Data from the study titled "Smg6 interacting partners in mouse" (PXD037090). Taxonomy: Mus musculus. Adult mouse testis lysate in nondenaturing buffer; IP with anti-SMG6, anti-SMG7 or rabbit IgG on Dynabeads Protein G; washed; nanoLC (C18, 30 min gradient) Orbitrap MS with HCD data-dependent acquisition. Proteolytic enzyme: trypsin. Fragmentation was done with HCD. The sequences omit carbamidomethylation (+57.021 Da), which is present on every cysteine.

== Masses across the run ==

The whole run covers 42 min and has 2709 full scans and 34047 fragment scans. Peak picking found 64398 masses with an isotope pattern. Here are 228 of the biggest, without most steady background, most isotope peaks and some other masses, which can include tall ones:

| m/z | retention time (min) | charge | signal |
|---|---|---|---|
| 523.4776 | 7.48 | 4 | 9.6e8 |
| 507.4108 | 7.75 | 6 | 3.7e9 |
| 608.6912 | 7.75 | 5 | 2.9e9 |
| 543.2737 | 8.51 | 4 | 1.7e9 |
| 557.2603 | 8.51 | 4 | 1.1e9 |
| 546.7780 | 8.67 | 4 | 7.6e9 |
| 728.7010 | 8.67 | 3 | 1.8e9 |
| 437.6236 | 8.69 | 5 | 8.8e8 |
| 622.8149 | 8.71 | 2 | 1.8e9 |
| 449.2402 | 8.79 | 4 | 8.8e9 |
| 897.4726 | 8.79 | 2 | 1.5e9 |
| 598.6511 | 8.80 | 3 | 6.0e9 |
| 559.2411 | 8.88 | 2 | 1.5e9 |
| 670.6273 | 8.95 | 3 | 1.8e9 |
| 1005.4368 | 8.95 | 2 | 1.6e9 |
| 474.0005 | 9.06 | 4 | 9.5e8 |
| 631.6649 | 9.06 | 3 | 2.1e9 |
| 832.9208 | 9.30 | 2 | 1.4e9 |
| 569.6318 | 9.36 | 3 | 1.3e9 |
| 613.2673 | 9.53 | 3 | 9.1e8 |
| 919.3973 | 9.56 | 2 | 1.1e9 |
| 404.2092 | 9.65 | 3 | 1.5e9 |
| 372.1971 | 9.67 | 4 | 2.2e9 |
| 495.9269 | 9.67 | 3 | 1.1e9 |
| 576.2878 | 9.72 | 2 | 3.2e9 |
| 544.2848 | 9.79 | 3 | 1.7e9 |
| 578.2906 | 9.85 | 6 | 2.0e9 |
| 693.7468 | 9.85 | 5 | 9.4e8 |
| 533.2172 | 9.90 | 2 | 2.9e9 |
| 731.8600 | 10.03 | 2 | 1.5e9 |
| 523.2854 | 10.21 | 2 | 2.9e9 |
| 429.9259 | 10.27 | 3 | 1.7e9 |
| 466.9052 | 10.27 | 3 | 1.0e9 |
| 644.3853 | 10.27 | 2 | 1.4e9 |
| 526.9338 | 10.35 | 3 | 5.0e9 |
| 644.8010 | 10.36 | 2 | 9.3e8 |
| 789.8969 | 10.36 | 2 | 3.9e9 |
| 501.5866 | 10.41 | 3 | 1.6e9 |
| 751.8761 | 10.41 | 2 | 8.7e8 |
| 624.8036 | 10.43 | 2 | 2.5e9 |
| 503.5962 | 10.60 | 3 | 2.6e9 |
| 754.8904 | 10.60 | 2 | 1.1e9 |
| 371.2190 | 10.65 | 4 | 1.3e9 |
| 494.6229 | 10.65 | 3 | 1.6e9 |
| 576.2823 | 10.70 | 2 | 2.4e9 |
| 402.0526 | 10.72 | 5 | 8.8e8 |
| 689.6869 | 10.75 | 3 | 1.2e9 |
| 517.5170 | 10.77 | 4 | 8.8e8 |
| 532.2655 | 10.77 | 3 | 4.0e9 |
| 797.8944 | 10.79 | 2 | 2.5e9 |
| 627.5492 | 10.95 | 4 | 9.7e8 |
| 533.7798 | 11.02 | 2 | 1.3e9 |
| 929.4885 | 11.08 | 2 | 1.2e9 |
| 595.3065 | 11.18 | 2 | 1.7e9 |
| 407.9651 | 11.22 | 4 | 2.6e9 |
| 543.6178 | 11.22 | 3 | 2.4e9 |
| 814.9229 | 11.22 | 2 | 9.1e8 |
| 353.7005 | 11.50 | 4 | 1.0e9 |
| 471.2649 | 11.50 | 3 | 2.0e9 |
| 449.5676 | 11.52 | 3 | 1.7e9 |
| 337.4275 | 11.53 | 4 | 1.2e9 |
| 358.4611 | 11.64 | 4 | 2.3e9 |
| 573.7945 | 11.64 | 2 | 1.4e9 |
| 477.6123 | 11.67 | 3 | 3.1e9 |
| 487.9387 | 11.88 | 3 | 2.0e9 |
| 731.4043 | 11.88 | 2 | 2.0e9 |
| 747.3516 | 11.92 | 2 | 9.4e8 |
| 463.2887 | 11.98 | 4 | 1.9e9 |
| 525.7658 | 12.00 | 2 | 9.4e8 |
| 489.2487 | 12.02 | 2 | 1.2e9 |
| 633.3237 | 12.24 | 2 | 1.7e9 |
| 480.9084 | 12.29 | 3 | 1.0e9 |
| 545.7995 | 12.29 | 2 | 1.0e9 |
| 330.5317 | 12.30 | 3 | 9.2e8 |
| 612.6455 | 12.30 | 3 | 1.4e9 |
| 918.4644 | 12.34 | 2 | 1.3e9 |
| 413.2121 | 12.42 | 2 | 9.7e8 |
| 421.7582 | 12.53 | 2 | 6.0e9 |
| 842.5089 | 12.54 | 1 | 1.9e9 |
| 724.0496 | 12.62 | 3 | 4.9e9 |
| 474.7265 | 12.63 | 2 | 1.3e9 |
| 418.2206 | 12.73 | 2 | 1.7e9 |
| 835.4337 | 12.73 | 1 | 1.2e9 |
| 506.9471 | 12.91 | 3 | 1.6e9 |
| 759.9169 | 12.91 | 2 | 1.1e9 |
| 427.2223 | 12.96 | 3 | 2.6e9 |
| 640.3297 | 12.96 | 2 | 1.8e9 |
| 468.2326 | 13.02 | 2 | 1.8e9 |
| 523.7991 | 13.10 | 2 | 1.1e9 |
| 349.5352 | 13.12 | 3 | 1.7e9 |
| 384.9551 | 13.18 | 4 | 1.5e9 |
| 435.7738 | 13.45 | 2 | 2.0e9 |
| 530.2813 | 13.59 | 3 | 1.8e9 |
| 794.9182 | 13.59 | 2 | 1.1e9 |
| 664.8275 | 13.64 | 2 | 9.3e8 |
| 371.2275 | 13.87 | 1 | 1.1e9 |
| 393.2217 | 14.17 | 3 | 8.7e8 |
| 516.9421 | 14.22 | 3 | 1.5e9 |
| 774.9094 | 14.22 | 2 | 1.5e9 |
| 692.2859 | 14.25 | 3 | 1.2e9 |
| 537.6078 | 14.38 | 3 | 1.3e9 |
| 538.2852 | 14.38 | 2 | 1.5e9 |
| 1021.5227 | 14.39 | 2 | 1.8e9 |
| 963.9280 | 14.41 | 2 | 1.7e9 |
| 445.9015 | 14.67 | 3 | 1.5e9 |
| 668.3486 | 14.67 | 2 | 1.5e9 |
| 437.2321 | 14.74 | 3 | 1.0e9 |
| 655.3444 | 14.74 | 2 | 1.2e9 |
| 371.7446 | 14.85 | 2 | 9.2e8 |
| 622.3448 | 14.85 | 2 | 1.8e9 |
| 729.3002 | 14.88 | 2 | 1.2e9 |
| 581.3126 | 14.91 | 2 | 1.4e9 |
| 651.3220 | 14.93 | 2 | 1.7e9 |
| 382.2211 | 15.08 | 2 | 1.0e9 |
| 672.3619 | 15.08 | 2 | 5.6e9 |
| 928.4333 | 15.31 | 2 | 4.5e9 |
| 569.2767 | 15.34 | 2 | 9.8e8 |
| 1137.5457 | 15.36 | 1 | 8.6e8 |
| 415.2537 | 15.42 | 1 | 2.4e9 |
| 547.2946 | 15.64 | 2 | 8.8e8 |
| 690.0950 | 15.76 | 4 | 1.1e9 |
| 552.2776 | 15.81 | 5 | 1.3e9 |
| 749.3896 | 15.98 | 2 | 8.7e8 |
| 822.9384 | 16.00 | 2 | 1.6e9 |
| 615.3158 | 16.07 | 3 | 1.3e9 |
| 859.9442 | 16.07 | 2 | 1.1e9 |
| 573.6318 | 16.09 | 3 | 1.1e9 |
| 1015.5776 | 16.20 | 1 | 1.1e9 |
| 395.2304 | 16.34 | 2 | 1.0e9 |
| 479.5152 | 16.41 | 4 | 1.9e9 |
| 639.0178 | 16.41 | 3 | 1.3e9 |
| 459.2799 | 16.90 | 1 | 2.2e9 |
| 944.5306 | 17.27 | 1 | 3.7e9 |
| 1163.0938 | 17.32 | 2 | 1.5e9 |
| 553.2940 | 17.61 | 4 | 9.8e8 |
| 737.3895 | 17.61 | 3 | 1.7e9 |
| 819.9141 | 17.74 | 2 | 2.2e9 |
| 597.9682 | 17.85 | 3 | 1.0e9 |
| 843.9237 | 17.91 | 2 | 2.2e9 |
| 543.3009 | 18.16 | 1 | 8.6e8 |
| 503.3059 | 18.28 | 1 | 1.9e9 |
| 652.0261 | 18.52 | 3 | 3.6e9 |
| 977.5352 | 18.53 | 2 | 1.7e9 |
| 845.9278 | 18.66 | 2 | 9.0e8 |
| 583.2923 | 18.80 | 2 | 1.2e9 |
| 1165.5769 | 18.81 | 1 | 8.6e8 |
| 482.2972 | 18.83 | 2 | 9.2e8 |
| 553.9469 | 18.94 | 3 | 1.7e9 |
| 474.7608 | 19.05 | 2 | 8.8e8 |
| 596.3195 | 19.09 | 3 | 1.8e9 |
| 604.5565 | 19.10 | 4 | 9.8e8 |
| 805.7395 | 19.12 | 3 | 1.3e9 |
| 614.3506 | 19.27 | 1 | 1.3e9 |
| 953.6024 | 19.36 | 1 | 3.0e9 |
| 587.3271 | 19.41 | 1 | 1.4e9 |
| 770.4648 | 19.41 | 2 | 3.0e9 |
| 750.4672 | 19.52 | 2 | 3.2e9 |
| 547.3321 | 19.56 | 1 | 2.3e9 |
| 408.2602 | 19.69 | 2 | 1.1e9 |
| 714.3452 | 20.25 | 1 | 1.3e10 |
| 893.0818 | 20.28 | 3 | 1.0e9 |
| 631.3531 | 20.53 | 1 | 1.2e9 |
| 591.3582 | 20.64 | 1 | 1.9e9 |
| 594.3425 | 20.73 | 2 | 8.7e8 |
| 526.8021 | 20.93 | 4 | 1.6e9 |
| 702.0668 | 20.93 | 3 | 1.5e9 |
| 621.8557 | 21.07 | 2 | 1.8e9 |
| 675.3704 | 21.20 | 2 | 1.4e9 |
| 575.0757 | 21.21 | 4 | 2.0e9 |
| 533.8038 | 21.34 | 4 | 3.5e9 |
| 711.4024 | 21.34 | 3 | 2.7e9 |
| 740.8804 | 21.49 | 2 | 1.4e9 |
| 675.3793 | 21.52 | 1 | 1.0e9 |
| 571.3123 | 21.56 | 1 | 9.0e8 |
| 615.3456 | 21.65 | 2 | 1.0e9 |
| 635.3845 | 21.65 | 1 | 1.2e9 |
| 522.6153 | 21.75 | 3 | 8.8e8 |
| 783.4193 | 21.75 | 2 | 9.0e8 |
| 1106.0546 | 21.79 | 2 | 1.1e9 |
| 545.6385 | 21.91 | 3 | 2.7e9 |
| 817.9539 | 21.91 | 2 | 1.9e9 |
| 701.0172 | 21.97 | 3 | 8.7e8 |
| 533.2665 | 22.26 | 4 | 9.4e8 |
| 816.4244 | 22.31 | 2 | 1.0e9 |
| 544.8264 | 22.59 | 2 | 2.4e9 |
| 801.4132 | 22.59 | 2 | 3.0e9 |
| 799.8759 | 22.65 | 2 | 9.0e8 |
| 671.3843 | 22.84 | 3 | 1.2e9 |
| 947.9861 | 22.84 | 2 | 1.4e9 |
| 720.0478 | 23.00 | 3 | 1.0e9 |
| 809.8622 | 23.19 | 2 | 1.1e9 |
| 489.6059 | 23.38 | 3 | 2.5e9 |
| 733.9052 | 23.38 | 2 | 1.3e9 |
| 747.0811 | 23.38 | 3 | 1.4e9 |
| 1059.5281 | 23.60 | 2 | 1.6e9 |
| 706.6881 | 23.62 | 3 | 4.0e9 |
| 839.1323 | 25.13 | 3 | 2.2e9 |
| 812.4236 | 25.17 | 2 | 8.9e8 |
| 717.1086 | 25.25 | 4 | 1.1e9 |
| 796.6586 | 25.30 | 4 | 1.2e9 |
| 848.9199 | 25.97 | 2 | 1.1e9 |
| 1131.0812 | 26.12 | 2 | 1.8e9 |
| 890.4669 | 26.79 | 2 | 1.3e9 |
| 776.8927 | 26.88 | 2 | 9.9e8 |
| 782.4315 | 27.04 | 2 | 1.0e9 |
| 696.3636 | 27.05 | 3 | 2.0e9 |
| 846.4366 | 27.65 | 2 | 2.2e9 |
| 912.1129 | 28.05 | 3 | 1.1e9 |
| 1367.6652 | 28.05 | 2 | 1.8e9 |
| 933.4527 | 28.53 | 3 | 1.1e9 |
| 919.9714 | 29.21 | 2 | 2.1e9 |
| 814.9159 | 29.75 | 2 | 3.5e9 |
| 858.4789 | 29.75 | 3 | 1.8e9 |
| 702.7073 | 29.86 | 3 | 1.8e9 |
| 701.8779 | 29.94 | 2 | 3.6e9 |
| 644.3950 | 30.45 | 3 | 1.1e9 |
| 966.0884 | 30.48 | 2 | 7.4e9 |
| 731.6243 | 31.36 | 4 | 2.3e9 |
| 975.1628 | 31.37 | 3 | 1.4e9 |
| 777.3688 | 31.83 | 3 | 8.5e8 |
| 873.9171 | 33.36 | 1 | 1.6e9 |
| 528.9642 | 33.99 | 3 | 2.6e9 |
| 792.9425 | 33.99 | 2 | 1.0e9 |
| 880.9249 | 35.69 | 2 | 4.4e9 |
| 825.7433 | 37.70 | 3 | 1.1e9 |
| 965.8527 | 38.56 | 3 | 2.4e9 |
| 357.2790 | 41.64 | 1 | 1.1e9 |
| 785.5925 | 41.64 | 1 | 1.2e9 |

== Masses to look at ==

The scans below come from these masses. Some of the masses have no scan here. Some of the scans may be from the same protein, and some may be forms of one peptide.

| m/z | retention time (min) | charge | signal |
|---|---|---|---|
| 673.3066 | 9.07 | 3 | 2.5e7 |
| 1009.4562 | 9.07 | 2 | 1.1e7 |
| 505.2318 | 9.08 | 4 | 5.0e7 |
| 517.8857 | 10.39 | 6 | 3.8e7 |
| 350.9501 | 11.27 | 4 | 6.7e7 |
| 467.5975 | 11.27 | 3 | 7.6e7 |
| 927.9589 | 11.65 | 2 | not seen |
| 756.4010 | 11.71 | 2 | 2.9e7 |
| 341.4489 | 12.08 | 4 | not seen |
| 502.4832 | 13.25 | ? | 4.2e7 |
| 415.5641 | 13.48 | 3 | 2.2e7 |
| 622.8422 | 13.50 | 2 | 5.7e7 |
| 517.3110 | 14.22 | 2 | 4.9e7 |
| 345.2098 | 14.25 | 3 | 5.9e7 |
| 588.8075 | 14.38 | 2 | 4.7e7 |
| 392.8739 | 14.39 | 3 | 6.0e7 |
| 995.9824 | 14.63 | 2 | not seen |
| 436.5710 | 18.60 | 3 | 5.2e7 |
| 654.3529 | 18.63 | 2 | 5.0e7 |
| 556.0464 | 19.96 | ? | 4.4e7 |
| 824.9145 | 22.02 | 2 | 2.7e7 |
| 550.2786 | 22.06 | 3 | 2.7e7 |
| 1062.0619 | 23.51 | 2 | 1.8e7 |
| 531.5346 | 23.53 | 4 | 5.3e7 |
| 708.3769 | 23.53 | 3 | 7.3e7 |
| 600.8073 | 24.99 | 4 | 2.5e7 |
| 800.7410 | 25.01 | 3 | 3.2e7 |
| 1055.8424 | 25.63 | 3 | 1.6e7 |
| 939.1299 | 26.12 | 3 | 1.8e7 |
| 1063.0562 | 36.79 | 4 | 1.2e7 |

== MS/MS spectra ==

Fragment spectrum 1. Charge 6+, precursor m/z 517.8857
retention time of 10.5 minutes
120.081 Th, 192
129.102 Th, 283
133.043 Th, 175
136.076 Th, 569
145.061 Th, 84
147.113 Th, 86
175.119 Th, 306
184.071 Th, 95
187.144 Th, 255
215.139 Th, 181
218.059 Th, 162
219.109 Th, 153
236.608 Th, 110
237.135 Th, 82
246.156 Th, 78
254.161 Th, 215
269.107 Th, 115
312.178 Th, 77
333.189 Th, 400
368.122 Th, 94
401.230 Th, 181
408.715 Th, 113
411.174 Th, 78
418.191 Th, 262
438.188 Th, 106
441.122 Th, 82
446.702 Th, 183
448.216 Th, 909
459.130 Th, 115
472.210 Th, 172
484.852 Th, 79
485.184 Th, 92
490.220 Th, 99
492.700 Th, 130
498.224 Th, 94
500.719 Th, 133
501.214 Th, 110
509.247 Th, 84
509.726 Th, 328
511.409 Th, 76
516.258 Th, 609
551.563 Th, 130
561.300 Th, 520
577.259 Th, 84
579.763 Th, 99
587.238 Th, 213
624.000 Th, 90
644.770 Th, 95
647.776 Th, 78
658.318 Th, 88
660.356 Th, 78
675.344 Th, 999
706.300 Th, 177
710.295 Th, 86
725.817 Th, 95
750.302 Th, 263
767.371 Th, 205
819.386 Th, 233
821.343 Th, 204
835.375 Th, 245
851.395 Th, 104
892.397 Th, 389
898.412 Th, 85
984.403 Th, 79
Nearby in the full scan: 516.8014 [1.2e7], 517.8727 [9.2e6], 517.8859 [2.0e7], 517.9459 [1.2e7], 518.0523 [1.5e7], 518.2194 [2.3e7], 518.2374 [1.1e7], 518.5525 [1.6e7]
Annotation: 175.119 y1 +R | 312.178 y2 +H | 472.210 y3 +C | 236.608 y3(2+) | 587.238 y4 +D | 750.302 y5 +Y | 821.343 y6 +A | 411.174 y6(2+) | 984.403 y7 +Y | 492.700 y7(2+) | 498.224 y12(3+) | 551.563 y13(3+) +C | 254.161 b2 +RP | 401.230 b3 +F | 516.258 b4 +D | 579.763 b9(2+) | 725.817 b11(2+) +YE | 237.135 b2-NH3 | 120.081 immonium F | 133.043 immonium C(cam) | 136.076 immonium Y
Peptide: RPFDPNDRCYECGEKGHYAYDCHR
Probability: 0.99
Other possibilities: none found

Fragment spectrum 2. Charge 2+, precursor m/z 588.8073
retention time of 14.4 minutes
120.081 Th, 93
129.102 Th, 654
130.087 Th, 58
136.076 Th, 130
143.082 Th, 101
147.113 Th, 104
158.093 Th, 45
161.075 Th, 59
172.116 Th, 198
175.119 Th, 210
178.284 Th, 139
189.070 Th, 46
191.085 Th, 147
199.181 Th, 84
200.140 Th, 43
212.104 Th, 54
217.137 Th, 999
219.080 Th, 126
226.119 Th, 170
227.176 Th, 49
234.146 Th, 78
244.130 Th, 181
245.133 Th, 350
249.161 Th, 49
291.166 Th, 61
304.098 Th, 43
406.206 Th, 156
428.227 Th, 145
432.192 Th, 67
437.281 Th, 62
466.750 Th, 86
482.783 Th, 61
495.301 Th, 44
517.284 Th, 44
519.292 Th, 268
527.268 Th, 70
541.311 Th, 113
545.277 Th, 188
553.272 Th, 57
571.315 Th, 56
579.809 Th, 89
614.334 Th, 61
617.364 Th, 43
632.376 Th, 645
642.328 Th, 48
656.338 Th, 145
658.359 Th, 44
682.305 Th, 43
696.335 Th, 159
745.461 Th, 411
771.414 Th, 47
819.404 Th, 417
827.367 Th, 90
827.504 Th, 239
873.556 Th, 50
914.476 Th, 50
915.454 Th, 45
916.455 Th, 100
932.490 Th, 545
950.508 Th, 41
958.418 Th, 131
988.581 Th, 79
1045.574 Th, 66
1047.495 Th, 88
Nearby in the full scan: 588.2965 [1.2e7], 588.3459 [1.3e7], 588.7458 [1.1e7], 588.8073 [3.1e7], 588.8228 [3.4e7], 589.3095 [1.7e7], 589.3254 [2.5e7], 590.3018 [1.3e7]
Annotation: 147.113 y1 +K | 234.146 y2 +S | 291.166 y3 +G | 428.227 y4 +H | 541.311 y5 +L | 656.338 y6 +D | 819.404 y7 +Y | 932.490 y8 +I | 466.750 y8(2+) | 1045.574 y9 +I | 245.133 b2 +MI | 129.102 y1-H2O | 130.087 y1-NH3 | 914.476 y8-H2O | 915.454 y8-NH3 | 217.137 a2 | 579.809 prec-H2O(2+) | 136.076 immonium Y
Peptide: MIIYDLHGSK
Probability: 0.99
Other possibilities: none found
Looks chimeric with: GMDKILLSSGR (2+, m/z 588.82): 175.119 y1 | 189.070 b2 | 304.098 b3 | 406.206 y4 | 432.192 b4 | 519.292 y5 | 545.277 b5 | 632.376 y6 | 658.359 b6 | 745.461 y7 | 873.556 y8 | 988.581 y9

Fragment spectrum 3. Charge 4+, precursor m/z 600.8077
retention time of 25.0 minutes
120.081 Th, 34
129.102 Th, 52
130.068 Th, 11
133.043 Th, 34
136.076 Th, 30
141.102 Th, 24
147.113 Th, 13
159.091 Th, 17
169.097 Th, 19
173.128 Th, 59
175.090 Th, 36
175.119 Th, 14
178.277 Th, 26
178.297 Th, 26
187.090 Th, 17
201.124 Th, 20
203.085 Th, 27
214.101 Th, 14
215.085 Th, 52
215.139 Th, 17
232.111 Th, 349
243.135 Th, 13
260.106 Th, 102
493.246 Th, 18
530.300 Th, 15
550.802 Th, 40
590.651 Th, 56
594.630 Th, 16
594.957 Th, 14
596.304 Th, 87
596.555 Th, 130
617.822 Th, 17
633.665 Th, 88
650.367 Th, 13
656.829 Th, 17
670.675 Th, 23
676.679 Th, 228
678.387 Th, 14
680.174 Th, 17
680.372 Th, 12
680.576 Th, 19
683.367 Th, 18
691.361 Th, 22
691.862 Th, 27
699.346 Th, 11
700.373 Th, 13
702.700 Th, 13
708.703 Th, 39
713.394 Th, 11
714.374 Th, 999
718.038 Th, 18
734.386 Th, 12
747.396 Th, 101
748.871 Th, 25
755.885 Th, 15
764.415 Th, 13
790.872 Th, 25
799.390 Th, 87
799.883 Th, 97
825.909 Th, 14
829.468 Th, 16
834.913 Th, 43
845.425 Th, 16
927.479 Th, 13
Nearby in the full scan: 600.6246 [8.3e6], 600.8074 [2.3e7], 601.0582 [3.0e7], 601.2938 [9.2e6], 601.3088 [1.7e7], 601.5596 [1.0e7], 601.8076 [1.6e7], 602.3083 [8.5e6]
Annotation: 175.119 y1 +R | 530.300 y4 +LQN | 829.468 y6 +WL | 550.802 y8(2+) +RD | 590.651 y14(3+) | 633.665 y15(3+) +E | 676.679 y16(3+) +E | 714.374 y17(3+) +L | 747.396 y18(3+) +V | 260.106 b2 +CV | 133.043 a1 | 232.111 a2 | 596.304 prec-H2O(4+) | 596.555 prec-NH3(4+) | 215.139 internal-LE-CO | 243.135 internal-LE | 159.091 immonium W
Peptide: CVLEEGERVLDRDWLLQNR
Probability: 0.99
Other possibilities: none found

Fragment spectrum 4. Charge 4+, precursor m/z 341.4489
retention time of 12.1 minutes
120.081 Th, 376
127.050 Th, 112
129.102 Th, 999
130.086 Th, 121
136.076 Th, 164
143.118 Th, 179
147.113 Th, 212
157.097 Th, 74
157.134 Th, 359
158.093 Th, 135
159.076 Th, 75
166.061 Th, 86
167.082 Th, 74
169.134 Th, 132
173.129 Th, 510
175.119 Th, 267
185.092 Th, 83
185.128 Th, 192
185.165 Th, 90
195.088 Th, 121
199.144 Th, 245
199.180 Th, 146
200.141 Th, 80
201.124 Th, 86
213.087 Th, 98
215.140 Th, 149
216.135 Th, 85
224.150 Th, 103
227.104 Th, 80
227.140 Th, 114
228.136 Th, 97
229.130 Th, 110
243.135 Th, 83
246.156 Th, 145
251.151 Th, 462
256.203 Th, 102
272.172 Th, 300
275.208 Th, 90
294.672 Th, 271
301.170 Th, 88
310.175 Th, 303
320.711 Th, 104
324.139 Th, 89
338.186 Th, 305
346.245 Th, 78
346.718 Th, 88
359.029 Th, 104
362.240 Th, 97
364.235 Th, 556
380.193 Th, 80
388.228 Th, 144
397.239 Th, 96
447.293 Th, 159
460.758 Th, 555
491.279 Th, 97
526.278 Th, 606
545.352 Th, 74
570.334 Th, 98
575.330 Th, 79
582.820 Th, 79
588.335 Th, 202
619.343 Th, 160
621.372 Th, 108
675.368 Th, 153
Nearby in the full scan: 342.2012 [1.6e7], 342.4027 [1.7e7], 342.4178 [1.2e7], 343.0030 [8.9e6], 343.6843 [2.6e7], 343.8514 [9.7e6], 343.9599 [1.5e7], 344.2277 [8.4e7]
Annotation: 147.113 y1 +K | 275.208 y2 +K | 362.240 y3 +S | 491.279 y4 +E | 588.335 y5 +P | 294.672 y5(2+) | 675.368 y6 +S | 338.186 y6(2+) | 251.151 b2 +IH | 364.235 b3 +I | 575.330 b6 +PGG | 388.228 b8(2+) +LS | 129.102 y1-H2O | 130.086 y1-NH3 | 228.136 internal-GGL
Peptide: IHIPGGLSPESKK
Probability: 0.99
Other possibilities: none found
Looks chimeric with: IKIEHPGLSIGDTAKK (5+, m/z 342.20): 346.245 y3 | 447.293 y4 | 619.343 y6 | 621.372 b5

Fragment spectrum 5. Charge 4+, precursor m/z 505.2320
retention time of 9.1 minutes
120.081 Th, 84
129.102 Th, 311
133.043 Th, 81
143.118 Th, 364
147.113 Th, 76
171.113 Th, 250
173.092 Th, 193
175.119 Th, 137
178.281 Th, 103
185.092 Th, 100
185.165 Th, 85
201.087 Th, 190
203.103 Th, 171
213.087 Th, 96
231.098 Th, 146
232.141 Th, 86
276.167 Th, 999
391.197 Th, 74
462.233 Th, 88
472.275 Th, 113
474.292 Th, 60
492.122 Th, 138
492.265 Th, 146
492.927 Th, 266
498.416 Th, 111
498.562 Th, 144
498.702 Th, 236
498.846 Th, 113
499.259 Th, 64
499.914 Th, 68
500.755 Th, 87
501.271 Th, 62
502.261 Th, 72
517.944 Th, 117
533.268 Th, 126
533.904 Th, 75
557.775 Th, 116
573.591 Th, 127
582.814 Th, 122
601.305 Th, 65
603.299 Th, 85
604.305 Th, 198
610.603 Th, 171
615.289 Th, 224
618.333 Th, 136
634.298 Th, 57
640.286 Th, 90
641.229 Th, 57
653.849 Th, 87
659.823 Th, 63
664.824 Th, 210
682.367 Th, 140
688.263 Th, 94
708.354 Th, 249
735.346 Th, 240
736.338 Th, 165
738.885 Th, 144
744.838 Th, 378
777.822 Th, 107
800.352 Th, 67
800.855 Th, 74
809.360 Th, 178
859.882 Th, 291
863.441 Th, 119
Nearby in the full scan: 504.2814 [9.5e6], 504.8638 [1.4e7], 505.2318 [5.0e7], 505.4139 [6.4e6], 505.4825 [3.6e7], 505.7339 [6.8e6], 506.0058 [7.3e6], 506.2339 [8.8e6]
Annotation: 175.119 y1 +R | 276.167 y2 +T | 391.197 y3 +D | 462.233 y4 +A | 533.268 y5 +A | 604.305 y6 +A | 735.346 y7 +M | 863.441 y8 +K | 500.755 y9(2+) +H | 557.775 y10(2+) +N | 615.289 y11(2+) +D | 664.824 y12(2+) +V | 744.838 y13(2+) +C | 809.360 y14(2+) +E | 859.882 y15(2+) +T | 573.591 y15(3+) | 640.286 y17(3+) +AE | 171.113 b2 +VA | 800.352 y14-H2O(2+) | 143.118 a2 | 173.092 internal-AE-CO | 201.087 internal-AE | 203.103 internal-ET-CO | 213.087 internal-ET-H2O | 231.098 internal-ET | 133.043 immonium C(cam) | 800.855 y14-H2O(2+) iso1
Peptide: VAETECVDNHKMAAADTR
Probability: 0.99
Other possibilities: none found

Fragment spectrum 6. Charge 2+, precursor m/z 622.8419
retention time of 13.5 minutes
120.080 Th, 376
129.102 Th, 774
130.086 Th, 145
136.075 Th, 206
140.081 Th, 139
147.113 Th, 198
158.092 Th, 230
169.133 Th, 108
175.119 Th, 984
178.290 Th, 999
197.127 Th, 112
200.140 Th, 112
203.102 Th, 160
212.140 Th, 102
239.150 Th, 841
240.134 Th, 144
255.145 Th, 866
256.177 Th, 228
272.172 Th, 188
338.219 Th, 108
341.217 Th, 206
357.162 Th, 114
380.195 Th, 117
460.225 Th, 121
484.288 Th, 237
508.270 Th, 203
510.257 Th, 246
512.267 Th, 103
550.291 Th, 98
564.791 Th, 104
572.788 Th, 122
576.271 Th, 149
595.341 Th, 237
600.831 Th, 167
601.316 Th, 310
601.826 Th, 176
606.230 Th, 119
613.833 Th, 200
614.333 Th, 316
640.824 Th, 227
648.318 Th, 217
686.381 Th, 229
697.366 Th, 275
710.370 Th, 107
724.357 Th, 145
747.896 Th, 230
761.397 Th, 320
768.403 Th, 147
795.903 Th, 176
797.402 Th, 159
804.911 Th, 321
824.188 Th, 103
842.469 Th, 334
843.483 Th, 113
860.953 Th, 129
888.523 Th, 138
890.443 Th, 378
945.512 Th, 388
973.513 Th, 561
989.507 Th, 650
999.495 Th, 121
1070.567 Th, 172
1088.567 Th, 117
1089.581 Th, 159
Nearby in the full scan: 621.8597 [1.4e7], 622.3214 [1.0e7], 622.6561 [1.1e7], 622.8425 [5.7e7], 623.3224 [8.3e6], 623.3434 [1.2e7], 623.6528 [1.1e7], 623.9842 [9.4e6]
Annotation: 175.119 y1 +R | 272.172 y2 +P | 648.318 y6 | 761.397 y7 +L | 890.443 y8 +E | 989.507 y9 +V | 256.177 b2 +VR | 484.288 b4 +VE | 842.469 b8 | 973.513 b9 +M | 1070.567 b10 +P | 158.092 y1-NH3 | 255.145 y2-NH3 | 564.791 y10-NH3(2+) | 239.150 b2-NH3 | 338.219 b3-NH3 | 945.512 a9 | 613.833 prec-H2O(2+) | 614.333 prec-NH3(2+)
Peptide: VRVELSTGMPR
Probability: 0.99
Other possibilities: none found

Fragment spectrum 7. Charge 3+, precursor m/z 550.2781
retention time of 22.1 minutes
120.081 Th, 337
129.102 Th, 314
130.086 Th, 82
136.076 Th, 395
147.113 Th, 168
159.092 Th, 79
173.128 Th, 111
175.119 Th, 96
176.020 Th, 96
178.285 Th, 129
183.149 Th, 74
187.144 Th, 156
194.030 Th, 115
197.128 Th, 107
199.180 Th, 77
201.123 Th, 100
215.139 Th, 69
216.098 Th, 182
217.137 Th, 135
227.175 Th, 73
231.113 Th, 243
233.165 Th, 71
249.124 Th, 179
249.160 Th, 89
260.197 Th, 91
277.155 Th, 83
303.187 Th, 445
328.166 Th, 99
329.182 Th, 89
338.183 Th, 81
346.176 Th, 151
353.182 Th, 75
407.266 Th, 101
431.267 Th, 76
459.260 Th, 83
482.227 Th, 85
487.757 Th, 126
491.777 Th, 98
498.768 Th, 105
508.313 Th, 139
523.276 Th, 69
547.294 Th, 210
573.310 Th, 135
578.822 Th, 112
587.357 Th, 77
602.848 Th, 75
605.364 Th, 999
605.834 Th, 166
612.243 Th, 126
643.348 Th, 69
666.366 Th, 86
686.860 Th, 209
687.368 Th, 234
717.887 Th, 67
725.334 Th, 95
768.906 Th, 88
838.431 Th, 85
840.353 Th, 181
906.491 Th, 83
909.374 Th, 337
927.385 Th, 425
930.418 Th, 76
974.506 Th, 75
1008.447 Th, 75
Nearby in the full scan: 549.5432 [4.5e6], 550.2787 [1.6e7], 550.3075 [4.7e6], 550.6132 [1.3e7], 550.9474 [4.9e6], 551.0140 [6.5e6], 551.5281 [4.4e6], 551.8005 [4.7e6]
Annotation: 147.113 y1 +K | 260.197 y2 +L | 407.266 y3 +F | 508.313 y4 +T | 605.364 y5 +P | 303.187 y5(2+) | 906.491 y8 +DSV | 578.822 y10(2+) +HI | 643.348 y11(2+) +E | 686.860 y12(2+) +S | 129.102 y1-H2O | 130.086 y1-NH3 | 587.357 y5-H2O | 612.243 b5-H2O | 840.353 b7-H2O | 927.385 b8-H2O | 249.124 a2 | 197.128 internal-VP | 328.166 internal-PTF-H2O | 346.176 internal-PTF | 459.260 internal-PTFL | 120.081 immonium F | 687.368 y12(2+) iso1
Peptide: EFSEHIDSVPTFLK
Probability: 0.99
Other possibilities: none found

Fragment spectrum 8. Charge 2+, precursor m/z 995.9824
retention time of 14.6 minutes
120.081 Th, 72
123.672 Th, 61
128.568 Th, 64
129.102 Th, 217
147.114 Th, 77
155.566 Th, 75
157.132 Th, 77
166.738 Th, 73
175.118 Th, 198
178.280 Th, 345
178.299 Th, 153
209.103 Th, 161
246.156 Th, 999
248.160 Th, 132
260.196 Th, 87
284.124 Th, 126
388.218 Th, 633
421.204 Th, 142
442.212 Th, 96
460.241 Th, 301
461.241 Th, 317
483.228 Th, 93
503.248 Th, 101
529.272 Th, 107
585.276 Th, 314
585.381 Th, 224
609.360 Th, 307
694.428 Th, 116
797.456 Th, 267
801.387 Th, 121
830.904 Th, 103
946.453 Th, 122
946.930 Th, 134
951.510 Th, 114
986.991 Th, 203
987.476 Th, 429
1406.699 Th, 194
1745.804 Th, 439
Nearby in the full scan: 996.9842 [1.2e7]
Annotation: 175.118 y1 +R | 246.156 y2 +A | 529.272 y5 +PAD | 801.387 y8 +TGN | 1406.699 y13 | 585.276 b5 | 1745.804 b16 | 442.212 y9-NH3(2+) | 986.991 prec-H2O(2+) | 987.476 prec-NH3(2+) | 284.124 internal-PAD
Peptide: NRAQDEYLTVTGNPADAR
Probability: 0.90
Other possibilities: none found

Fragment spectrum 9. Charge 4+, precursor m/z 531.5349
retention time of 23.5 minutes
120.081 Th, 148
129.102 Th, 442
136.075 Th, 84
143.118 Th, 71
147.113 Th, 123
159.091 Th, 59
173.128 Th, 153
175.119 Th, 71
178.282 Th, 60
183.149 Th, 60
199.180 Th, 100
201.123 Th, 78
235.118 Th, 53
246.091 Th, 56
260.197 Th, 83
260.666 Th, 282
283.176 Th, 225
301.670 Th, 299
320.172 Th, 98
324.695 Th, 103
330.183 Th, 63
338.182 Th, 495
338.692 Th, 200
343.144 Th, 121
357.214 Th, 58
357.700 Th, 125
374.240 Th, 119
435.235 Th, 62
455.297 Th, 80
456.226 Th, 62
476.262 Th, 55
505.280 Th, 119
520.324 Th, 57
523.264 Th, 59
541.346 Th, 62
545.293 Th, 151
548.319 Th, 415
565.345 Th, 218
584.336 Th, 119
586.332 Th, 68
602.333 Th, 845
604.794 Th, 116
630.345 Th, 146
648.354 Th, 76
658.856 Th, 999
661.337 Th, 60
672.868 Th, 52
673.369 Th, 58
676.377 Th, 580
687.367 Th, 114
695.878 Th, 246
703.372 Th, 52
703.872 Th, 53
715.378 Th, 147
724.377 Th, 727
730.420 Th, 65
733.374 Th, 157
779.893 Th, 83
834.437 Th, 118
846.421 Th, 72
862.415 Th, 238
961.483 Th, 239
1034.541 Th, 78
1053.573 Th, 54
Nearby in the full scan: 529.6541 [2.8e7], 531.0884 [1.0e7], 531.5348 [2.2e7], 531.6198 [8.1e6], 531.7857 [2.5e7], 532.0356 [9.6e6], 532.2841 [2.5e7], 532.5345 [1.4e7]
Annotation: 147.113 y1 +K | 260.197 y2 +L | 374.240 y3 +N | 505.280 y4 +M | 602.333 y5 +P | 301.670 y5(2+) | 733.374 y6 +M | 862.415 y7 +E | 961.483 y8 +V | 545.293 y9(2+) +K | 630.345 y11(2+) +GL | 658.856 y12(2+) +G | 724.377 y13(2+) +M | 201.123 b2 +SL | 338.182 b3 +H | 435.235 b4 +P | 548.319 b5 +L | 676.377 b6 +Q | 338.692 b6(2+) | 1034.541 b10 | 695.878 b13(2+) +KVE | 129.102 y1-H2O | 357.214 y3-NH3 | 715.378 y13-H2O(2+) | 779.893 y14-NH3(2+) | 320.172 b3-H2O | 846.421 b8-H2O | 687.367 b13-NH3(2+) | 173.128 a2 | 520.324 a5 | 235.118 internal-HP | 246.091 internal-MN | 343.144 internal-PMN | 456.226 internal-PMNL | 476.262 internal-HPLQ
Peptide: SLHPLQMGGLKVEMPMNLK
Probability: 0.99
Other possibilities: none found

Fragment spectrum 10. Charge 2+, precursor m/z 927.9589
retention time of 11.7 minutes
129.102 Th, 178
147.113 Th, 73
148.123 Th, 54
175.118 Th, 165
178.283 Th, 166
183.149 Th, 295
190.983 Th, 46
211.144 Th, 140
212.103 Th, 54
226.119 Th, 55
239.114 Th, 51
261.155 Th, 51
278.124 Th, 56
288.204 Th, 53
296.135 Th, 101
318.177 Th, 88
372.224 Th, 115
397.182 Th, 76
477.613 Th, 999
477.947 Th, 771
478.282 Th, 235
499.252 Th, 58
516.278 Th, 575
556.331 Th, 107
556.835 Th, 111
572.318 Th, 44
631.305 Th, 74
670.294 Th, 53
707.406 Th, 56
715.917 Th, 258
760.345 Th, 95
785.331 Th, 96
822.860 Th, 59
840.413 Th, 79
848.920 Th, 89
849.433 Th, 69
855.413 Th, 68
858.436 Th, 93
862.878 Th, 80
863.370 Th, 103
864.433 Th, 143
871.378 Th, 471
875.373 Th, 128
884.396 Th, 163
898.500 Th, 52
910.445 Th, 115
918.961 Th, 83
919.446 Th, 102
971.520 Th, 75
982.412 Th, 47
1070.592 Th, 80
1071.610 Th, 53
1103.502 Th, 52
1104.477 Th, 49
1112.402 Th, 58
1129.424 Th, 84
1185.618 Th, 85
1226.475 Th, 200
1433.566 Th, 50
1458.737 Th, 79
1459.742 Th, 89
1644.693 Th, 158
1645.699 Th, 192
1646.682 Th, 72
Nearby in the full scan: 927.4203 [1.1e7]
Annotation: 147.113 y1 +K | 372.224 y4 +PGA | 858.436 y9 | 971.520 y10 +I | 1070.592 y11 +V | 1185.618 y12 +D | 1458.737 y14 +CL | 848.920 y16(2+) +HT | 296.135 b3 +ASH | 397.182 b4 +T | 670.294 b6 +CL | 785.331 b7 +D | 884.396 b8 +V | 499.252 b9(2+) +I | 129.102 y1-H2O | 840.413 y16-NH3(2+) | 278.124 b3-H2O | 918.961 prec-H2O(2+) | 919.446 prec-NH3(2+) | 1459.742 y14 iso1
Peptide: ASHTCLDVIGGRDTPGAK
Probability: 0.99
Other possibilities: none found
Looks chimeric with: LPPNTNDEVDEDPTGNK (2+, m/z 927.92): 211.144 b2 | 261.155 y2 | 318.177 y3 | 516.278 y5 | 631.305 y6 | 760.345 y7 | 875.373 y8 | 1644.693 y15

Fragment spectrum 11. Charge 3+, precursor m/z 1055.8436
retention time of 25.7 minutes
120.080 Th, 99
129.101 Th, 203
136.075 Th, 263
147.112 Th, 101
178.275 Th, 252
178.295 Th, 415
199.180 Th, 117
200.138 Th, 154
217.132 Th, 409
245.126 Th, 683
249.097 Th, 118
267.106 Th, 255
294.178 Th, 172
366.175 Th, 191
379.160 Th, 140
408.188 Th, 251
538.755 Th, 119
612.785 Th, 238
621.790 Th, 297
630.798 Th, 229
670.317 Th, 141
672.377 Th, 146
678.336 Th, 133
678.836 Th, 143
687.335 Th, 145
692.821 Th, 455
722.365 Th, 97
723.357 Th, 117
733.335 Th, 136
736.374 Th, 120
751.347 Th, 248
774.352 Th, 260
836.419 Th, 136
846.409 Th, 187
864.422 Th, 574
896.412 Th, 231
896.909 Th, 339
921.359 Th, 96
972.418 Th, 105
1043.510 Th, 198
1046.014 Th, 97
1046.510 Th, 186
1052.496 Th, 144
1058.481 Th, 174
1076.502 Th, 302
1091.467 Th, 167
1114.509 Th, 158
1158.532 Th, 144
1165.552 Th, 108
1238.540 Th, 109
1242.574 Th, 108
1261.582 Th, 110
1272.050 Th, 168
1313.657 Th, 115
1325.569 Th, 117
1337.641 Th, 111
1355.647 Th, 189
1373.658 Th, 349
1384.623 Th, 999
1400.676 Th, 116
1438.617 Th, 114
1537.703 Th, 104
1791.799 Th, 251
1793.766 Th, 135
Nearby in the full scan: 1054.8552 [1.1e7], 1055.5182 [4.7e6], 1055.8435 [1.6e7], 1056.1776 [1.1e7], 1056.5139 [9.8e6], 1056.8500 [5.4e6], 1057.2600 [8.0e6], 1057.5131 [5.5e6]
Annotation: 147.112 y1 +K | 294.178 y2 +F | 672.377 y6 | 1043.510 y9 +NQE | 1158.532 y10 +D | 1384.623 y12 +PE | 692.821 y12(2+) | 774.352 y13(2+) +Y | 1791.799 y15 +PF | 896.412 y15(2+) | 267.106 b2 +EH | 366.175 b3 +V | 751.347 b6 +TFH | 864.422 b7 +L | 1076.502 b9 +PD | 538.755 b9(2+) | 630.798 b11(2+) +PS | 1373.658 b12 +I | 687.335 b12(2+) | 129.101 y1-H2O | 249.097 b2-H2O | 733.335 b6-H2O | 846.409 b7-H2O | 1058.481 b9-H2O | 1242.574 b11-H2O | 621.790 b11-H2O(2+) | 1355.647 b12-H2O | 678.336 b12-H2O(2+) | 1052.496 b18-H2O(2+) | 1238.540 b21-NH3(2+) | 217.132 internal-PF-CO | 245.126 internal-PF | 408.188 internal-PFY | 120.080 immonium F | 136.075 immonium Y | 678.836 b12-H2O(2+) iso1 | 896.909 y15(2+) iso1
Peptide: EHVTFHLPDPSIPFYPEDNQEHAGIFK isolated at M+1
Probability: 0.99
Other possibilities: none found

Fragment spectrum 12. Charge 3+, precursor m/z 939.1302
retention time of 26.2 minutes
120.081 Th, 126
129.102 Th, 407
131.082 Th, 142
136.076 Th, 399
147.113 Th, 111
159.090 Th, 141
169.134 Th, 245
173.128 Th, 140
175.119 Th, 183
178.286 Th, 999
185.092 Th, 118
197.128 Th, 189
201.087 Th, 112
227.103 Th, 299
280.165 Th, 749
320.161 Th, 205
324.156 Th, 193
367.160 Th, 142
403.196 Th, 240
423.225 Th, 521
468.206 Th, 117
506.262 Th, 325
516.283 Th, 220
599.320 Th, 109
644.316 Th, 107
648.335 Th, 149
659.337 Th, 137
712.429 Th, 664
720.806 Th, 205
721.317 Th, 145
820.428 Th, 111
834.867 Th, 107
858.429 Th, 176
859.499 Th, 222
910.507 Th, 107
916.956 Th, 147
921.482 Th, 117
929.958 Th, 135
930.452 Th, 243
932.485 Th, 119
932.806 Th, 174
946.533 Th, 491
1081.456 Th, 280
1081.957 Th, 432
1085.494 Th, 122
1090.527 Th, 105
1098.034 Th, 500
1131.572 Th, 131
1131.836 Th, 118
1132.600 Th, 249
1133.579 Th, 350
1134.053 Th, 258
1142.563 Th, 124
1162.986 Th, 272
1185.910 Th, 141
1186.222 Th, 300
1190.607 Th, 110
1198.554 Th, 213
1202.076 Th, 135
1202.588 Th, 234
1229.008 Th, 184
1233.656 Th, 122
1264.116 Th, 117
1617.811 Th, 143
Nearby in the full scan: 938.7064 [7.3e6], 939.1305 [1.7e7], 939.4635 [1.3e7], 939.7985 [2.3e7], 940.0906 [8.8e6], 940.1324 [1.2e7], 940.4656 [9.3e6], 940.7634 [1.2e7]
Annotation: 147.113 y1 +K | 712.429 y7 | 859.499 y8 +F | 946.533 y9 +S | 1132.600 y10 +W | 1233.656 y11 +T | 1617.811 y15 | 1134.053 y20(2+) | 648.335 b5 | 1198.554 b9 | 129.102 y1-H2O | 659.337 y12-NH3(2+) | 403.196 b3-NH3 | 120.081 immonium F | 136.076 immonium Y | 159.090 immonium W
Peptide: YKQEVYCNIPDATTWSFPNGALIK
Probability: 0.90
Other possibilities: none found

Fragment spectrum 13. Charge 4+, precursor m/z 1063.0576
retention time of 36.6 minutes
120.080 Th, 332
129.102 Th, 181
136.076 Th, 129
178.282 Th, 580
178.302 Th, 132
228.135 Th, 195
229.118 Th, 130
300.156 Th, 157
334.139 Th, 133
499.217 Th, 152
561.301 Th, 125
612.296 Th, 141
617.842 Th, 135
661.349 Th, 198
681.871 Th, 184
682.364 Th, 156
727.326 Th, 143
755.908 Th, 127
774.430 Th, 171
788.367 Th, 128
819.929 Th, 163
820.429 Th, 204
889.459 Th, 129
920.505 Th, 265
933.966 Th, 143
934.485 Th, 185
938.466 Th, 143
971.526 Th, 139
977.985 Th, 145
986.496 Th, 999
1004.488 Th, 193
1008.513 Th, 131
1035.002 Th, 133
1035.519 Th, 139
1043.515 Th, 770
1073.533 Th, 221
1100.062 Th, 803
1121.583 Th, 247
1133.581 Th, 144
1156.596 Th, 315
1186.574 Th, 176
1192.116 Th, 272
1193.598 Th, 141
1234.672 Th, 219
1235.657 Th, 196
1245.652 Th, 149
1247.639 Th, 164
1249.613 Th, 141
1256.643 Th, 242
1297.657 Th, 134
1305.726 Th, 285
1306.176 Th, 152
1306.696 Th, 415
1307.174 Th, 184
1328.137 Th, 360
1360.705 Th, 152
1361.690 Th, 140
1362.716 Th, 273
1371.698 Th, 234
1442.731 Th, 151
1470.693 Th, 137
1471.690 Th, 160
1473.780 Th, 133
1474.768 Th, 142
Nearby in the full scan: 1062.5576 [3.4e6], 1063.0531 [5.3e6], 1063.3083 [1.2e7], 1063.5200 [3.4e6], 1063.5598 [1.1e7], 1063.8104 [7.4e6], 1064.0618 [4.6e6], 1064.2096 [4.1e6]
Annotation: 661.349 y6 | 774.430 y7 +L | 889.459 y8 +D | 1004.488 y9 +D | 1245.652 y11 +LK | 1360.705 y12 +D | 1473.780 y13 +I | 986.496 y18(2+) | 1043.515 y19(2+) +N | 1100.062 y20(2+) +I | 1156.596 y21(2+) +I | 1192.116 y22(2+) +A | 1256.643 y23(2+) +E | 1306.176 y24(2+) +V | 228.135 b2 +LN | 920.505 b8 | 1121.583 b10 +SN | 561.301 b10(2+) | 1234.672 b11 +L | 617.842 b11(2+) | 1305.726 b12 +A | 1362.716 b13 +G | 681.871 b13(2+) | 819.929 b15(2+) +FE | 933.966 b17(2+) +VE | 129.102 y1-H2O | 977.985 y18-NH3(2+) | 1035.002 y19-NH3(2+) | 1247.639 y23-H2O(2+) | 1297.657 y24-NH3(2+) | 1361.690 y25-H2O(2+) | 229.118 internal-EV | 300.156 internal-VEA | 334.139 internal-GFE | 612.296 internal-PTNADI | 120.080 immonium F | 820.429 b15(2+) iso1
Peptide: LNLIHSEISNLAGFEVEAIINPTNADIDLKDDLGNTLEK
Probability: 0.90
Other possibilities: none found

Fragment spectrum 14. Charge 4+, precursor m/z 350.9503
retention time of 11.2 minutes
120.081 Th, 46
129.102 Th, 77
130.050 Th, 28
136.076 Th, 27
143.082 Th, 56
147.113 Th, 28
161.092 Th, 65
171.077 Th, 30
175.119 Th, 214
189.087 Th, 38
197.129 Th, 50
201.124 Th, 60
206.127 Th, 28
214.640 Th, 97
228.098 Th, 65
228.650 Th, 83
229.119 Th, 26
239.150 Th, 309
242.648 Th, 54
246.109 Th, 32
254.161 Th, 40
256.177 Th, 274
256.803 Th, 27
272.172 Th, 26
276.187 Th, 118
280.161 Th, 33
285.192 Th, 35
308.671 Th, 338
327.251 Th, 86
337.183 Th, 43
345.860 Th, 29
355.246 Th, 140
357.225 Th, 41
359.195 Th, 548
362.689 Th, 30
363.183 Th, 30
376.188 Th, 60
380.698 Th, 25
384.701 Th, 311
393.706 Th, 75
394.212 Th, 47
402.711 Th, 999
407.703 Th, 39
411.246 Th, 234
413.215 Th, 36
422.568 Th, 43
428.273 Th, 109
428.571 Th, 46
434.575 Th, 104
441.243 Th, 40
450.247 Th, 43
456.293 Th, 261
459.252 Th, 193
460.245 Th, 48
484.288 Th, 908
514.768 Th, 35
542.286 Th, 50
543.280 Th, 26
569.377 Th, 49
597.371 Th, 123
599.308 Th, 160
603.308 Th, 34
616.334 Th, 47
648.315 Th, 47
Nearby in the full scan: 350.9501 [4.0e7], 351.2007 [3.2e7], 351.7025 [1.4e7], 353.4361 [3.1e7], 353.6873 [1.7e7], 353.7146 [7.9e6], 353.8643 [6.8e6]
Relative to scan 6, this peptide measures about 156.10 Da heavier. Shared peaks include scan 6's b2, b4 and y1. Moved by the same mass: scan 6's y2 to 428.273 (y3 here).
Annotation: 175.119 y1 +R | 428.273 y3 +PR | 214.640 y3(2+) | 280.161 y4(2+) +M | 616.334 y5 +G | 308.671 y5(2+) | 359.195 y6(2+) +T | 402.711 y7(2+) +S | 459.252 y8(2+) +L | 434.575 y11(3+) +RVE | 256.177 b2 +VR | 355.246 b3 +V | 484.288 b4 +E | 242.648 b4(2+) | 597.371 b5 +L | 411.246 y3-NH3 | 206.127 y3-NH3(2+) | 542.286 y4-NH3 | 599.308 y5-NH3 | 393.706 y7-H2O(2+) | 450.247 y8-H2O(2+) | 514.768 y9-H2O(2+) | 239.150 b2-NH3 | 120.081 b2-NH3(2+) | 327.251 a3 | 456.293 a4 | 569.377 a5 | 161.092 internal-ST-CO | 171.077 internal-ST-H2O | 189.087 internal-ST | 201.124 internal-LS | 228.098 internal-STG-H2O | 229.119 internal-VE | 246.109 internal-STG | 254.161 internal-PR
Peptide: VRVELSTGMPRR
Probability: 0.99
Other possibilities: none found

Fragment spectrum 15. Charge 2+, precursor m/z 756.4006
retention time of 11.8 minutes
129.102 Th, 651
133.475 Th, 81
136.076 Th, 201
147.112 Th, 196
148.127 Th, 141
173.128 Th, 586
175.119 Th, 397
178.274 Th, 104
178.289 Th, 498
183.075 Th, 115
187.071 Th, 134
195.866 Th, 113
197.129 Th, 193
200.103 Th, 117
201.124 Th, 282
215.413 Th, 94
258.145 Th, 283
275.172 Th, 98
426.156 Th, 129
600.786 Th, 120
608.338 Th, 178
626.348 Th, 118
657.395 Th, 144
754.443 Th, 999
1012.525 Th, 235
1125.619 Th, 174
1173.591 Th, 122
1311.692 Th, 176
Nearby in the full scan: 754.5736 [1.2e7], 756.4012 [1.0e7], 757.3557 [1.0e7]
Annotation: 147.112 y1 +K | 657.395 y6 | 754.443 y7 +P | 1012.525 y9 +EE | 1125.619 y10 +I | 1311.692 y12 +GE | 201.124 b2 +SI | 258.145 b3 +G | 129.102 y1-H2O | 173.128 a2 | 187.071 internal-GE | 608.338 internal-PPGEVK
Peptide: SIGEIEEPPGEVKK
Probability: 0.99
Other possibilities: none found

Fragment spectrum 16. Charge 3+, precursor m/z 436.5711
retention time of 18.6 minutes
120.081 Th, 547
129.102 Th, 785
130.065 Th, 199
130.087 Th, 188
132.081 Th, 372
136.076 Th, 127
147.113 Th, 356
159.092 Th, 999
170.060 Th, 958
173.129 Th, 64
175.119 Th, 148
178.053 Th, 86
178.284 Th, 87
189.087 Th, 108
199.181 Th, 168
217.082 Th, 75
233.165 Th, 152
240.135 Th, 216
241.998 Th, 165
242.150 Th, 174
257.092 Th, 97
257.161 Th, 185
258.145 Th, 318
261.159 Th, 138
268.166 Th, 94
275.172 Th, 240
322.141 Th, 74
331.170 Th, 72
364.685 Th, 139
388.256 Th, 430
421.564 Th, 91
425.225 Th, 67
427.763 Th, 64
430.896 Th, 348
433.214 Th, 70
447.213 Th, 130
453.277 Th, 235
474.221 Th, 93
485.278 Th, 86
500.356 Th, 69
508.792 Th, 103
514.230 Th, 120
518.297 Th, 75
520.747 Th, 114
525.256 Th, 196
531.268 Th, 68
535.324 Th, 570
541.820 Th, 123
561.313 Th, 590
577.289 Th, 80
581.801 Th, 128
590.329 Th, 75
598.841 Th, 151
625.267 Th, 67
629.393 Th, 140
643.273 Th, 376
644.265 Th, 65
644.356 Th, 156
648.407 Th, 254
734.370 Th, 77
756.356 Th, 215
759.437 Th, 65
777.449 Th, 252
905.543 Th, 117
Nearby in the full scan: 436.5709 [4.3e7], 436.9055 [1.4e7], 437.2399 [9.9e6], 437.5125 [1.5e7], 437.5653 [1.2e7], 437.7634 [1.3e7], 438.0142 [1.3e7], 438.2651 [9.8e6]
Annotation: 147.113 y1 +K | 275.172 y2 +Q | 388.256 y3 +L | 535.324 y4 +F | 268.166 y4(2+) | 648.407 y5 +L | 777.449 y6 +E | 905.543 y7 +K | 453.277 y7(2+) | 561.313 y9(2+) +SE | 129.102 y1-H2O | 130.087 y1-NH3 | 257.161 y2-H2O | 258.145 y2-NH3 | 518.297 y4-NH3 | 759.437 y6-H2O | 508.792 y8-H2O(2+) | 514.230 b4-NH3 | 643.273 b5-NH3 | 322.141 b5-NH3(2+) | 756.356 b6-NH3 | 430.896 prec-NH3(3+) | 189.087 internal-SE-CO | 217.082 internal-SE | 233.165 internal-LF-CO | 242.150 internal-LQ | 261.159 internal-LF | 474.221 internal-SEKE | 120.081 immonium F | 159.092 immonium W
Peptide: WSEKELFLQK
Probability: 0.99
Other possibilities: none found

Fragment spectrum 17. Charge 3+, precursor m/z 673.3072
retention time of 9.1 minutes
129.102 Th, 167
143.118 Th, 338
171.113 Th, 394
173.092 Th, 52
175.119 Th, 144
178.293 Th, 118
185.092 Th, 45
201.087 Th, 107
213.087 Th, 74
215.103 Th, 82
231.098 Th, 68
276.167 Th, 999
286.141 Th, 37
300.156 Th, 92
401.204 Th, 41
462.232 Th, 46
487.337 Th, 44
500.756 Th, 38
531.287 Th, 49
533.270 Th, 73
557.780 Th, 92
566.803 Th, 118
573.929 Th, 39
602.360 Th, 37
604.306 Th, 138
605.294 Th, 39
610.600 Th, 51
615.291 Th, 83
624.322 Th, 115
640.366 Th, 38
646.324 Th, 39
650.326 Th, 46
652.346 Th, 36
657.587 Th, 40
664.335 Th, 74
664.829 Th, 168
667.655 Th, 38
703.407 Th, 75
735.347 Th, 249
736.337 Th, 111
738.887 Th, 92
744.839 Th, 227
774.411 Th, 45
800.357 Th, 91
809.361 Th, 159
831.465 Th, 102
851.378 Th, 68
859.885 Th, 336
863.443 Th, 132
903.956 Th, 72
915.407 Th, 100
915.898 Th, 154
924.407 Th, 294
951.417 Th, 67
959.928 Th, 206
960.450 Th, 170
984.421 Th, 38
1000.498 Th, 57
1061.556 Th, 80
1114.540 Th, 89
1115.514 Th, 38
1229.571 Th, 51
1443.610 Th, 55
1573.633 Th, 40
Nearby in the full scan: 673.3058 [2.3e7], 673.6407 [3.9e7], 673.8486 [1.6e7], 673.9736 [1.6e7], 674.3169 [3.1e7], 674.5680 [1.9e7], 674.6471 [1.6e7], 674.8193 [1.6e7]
The same neutral mass as scan 5, in a different charge state and at about the same time. The peaks in common include scan 5's y8, y9(2+), y10(2+), y11(2+), y12(2+), y13(2+), y14(2+) and y15(2+).
Annotation: 175.119 y1 +R | 276.167 y2 +T | 462.232 y4 +AD | 533.270 y5 +A | 604.306 y6 +A | 735.347 y7 +M | 863.443 y8 +K | 1000.498 y9 +H | 500.756 y9(2+) | 1114.540 y10 +N | 557.780 y10(2+) | 1229.571 y11 +D | 615.291 y11(2+) | 664.829 y12(2+) +V | 744.839 y13(2+) +C | 809.361 y14(2+) +E | 859.885 y15(2+) +T | 924.407 y16(2+) +E | 959.928 y17(2+) +A | 171.113 b2 +VA | 300.156 b3 +E | 401.204 b4 +T | 800.357 y14-H2O(2+) | 851.378 y15-NH3(2+) | 915.407 y16-H2O(2+) | 915.898 y16-NH3(2+) | 951.417 y17-NH3(2+) | 143.118 a2 | 173.092 internal-AE-CO | 201.087 internal-AE | 213.087 internal-ET-H2O | 215.103 internal-VD | 231.098 internal-ET
Peptide: VAETECVDNHKMAAADTR
Probability: 0.99
Other possibilities: none found

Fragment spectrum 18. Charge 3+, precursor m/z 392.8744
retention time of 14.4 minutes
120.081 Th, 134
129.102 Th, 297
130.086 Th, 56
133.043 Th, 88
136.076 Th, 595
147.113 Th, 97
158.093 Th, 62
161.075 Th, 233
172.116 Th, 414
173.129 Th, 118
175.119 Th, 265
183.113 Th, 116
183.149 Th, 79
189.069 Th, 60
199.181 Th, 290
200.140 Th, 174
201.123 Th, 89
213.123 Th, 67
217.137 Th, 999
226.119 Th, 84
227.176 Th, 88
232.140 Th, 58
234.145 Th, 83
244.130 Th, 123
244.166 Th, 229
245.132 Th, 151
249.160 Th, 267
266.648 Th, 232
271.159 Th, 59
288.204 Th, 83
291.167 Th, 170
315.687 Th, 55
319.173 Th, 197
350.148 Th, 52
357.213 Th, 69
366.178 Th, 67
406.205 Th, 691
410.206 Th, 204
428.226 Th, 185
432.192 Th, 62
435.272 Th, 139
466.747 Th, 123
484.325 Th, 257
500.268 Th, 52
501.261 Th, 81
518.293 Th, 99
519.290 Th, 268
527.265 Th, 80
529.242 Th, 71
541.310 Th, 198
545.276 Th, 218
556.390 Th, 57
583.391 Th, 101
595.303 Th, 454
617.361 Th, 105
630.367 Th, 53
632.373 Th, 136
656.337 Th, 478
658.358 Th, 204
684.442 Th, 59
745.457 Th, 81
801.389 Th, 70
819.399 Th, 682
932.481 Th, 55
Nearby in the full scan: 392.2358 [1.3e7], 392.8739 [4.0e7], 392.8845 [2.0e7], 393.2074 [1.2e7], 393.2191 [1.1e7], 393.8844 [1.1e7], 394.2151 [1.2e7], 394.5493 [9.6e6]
The same neutral mass as scan 2, at another charge and at about the same time. Recurring here: scan 2's y2, y3, y4, y5, y6, y7, y8 and y8(2+).
Annotation: 147.113 y1 +K | 234.145 y2 +S | 291.167 y3 +G | 428.226 y4 +H | 541.310 y5 +L | 271.159 y5(2+) | 656.337 y6 +D | 819.399 y7 +Y | 410.206 y7(2+) | 932.481 y8 +I | 466.747 y8(2+) | 245.132 b2 +MI | 129.102 y1-H2O | 130.086 y1-NH3 | 801.389 y7-H2O | 217.137 a2 | 366.178 internal-DLH | 529.242 internal-YDLH | 136.076 immonium Y
Peptide: MIIYDLHGSK
Probability: 0.99
Other possibilities: none found
Looks chimeric with: GMDKILLSSGR (3+, m/z 392.88): 175.119 y1 | 189.069 b2 | 232.140 y2 | 319.173 y3 | 406.205 y4 | 432.192 b4 | 519.290 y5 | 545.276 b5 | 632.373 y6 | 658.358 b6 | 745.457 y7

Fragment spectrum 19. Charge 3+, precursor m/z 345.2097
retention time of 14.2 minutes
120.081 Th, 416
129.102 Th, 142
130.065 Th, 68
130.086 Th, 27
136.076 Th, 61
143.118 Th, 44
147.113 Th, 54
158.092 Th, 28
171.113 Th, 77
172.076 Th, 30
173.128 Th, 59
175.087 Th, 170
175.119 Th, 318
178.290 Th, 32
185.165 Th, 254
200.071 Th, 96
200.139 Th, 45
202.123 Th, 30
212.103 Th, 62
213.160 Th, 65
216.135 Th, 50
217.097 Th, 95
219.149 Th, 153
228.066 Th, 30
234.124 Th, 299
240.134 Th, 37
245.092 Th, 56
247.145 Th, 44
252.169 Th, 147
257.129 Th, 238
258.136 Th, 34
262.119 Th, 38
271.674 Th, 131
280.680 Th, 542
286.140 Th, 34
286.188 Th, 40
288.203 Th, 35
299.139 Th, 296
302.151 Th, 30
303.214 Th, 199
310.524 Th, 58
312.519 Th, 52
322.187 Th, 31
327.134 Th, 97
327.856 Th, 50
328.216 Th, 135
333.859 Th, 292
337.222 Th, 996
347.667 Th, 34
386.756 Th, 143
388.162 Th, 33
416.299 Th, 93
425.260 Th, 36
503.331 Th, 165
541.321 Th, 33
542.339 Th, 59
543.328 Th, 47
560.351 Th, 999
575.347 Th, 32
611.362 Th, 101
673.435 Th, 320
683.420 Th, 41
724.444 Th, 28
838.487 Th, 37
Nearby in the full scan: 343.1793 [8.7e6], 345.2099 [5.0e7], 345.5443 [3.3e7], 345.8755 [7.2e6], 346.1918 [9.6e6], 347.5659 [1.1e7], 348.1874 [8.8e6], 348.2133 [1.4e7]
Annotation: 175.119 y1 +R | 303.214 y2 +K | 416.299 y3 +I | 503.331 y4 +S | 252.169 y4(2+) | 560.351 y5 +G | 280.680 y5(2+) | 673.435 y6 +L | 337.222 y6(2+) | 386.756 y7(2+) +V | 262.119 b2 +NF | 158.092 y1-NH3 | 286.188 y2-NH3 | 200.139 y3-NH3(2+) | 542.339 y5-H2O | 543.328 y5-NH3 | 271.674 y5-H2O(2+) | 328.216 y6-H2O(2+) | 245.092 b2-NH3 | 234.124 a2 | 143.118 internal-LG-CO | 171.113 internal-LG | 185.165 internal-VL-CO | 213.160 internal-VL | 219.149 internal-FV-CO | 247.145 internal-FV | 120.081 immonium F
Peptide: NFVLGSIKR
Probability: 0.99
Other possibilities: none found

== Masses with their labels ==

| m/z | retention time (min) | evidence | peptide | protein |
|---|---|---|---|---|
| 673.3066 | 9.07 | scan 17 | VAETECVDNHKMAAADTR | Crybg3 |
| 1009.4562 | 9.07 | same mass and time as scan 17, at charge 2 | VAETECVDNHKMAAADTR | Crybg3 |
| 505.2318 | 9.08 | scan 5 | VAETECVDNHKMAAADTR | Crybg3 |
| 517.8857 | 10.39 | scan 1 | RPFDPNDRCYECGEKGHYAYDCHR | Srsf7 |
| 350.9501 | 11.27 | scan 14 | VRVELSTGMPRR | Srsf7 |
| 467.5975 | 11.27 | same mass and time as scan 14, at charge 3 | VRVELSTGMPRR | Srsf7 |
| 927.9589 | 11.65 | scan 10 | ASHTCLDVIGGRDTPGAK | Crybg3 |
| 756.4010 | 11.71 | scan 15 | SIGEIEEPPGEVKK | Crybg3 |
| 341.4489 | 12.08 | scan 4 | IHIPGGLSPESKK | Eefsec |
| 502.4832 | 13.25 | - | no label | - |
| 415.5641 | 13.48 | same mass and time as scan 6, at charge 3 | VRVELSTGMPR | Srsf7 |
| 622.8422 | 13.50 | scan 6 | VRVELSTGMPR | Srsf7 |
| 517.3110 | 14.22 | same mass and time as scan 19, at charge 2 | NFVLGSIKR | Crybg3 |
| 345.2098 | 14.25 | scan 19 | NFVLGSIKR | Crybg3 |
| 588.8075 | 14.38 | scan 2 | MIIYDLHGSK | Crybg3 |
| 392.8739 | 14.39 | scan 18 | MIIYDLHGSK | Crybg3 |
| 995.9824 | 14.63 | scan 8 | NRAQDEYLTVTGNPADAR | Crybg3 |
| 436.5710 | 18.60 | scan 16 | WSEKELFLQK | Crybg3 |
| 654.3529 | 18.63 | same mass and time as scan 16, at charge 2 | WSEKELFLQK | Crybg3 |
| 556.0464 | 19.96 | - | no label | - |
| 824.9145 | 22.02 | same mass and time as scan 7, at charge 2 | EFSEHIDSVPTFLK | Crybg3 |
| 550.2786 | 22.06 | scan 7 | EFSEHIDSVPTFLK | Crybg3 |
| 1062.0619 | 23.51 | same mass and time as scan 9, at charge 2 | SLHPLQMGGLKVEMPMNLK | Crybg3 |
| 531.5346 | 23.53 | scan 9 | SLHPLQMGGLKVEMPMNLK | Crybg3 |
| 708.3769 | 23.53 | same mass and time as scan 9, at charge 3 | SLHPLQMGGLKVEMPMNLK | Crybg3 |
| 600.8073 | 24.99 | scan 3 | CVLEEGERVLDRDWLLQNR | Crybg3 |
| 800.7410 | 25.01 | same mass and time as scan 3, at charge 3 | CVLEEGERVLDRDWLLQNR | Crybg3 |
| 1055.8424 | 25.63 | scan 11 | EHVTFHLPDPSIPFYPEDNQEHAGIFK isolated at M+1 | Crybg3 |
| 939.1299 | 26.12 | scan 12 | YKQEVYCNIPDATTWSFPNGALIK | Crybg3 |
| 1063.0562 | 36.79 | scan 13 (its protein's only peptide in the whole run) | LNLIHSEISNLAGFEVEAIINPTNADIDLKDDLGNTLEK | Macroh2a1 (rests on one peptide) |

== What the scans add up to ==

- Scans 1, 6 and 14: 3 peptides of Serine/arginine-rich splicing factor 7 (Srsf7, Q8BL97). These scans cover residues 106-117 and 127-150 of its 267 residues.
- Scans 2, 3, 5, 7, 8, 9, 10, 11, 12, 15, 16, 17, 18 and 19: 12 peptides of Beta-gamma crystallin domain containing 3 (Crybg3, A0A338P6N4). These scans cover residues 1435-1452, 1886-1899, 2149-2175, 2193-2202, 2277-2310, 2329-2347, 2353-2361, 2442-2460, 2475-2488, 2826-2843 and 2871-2888 of its 2952 residues.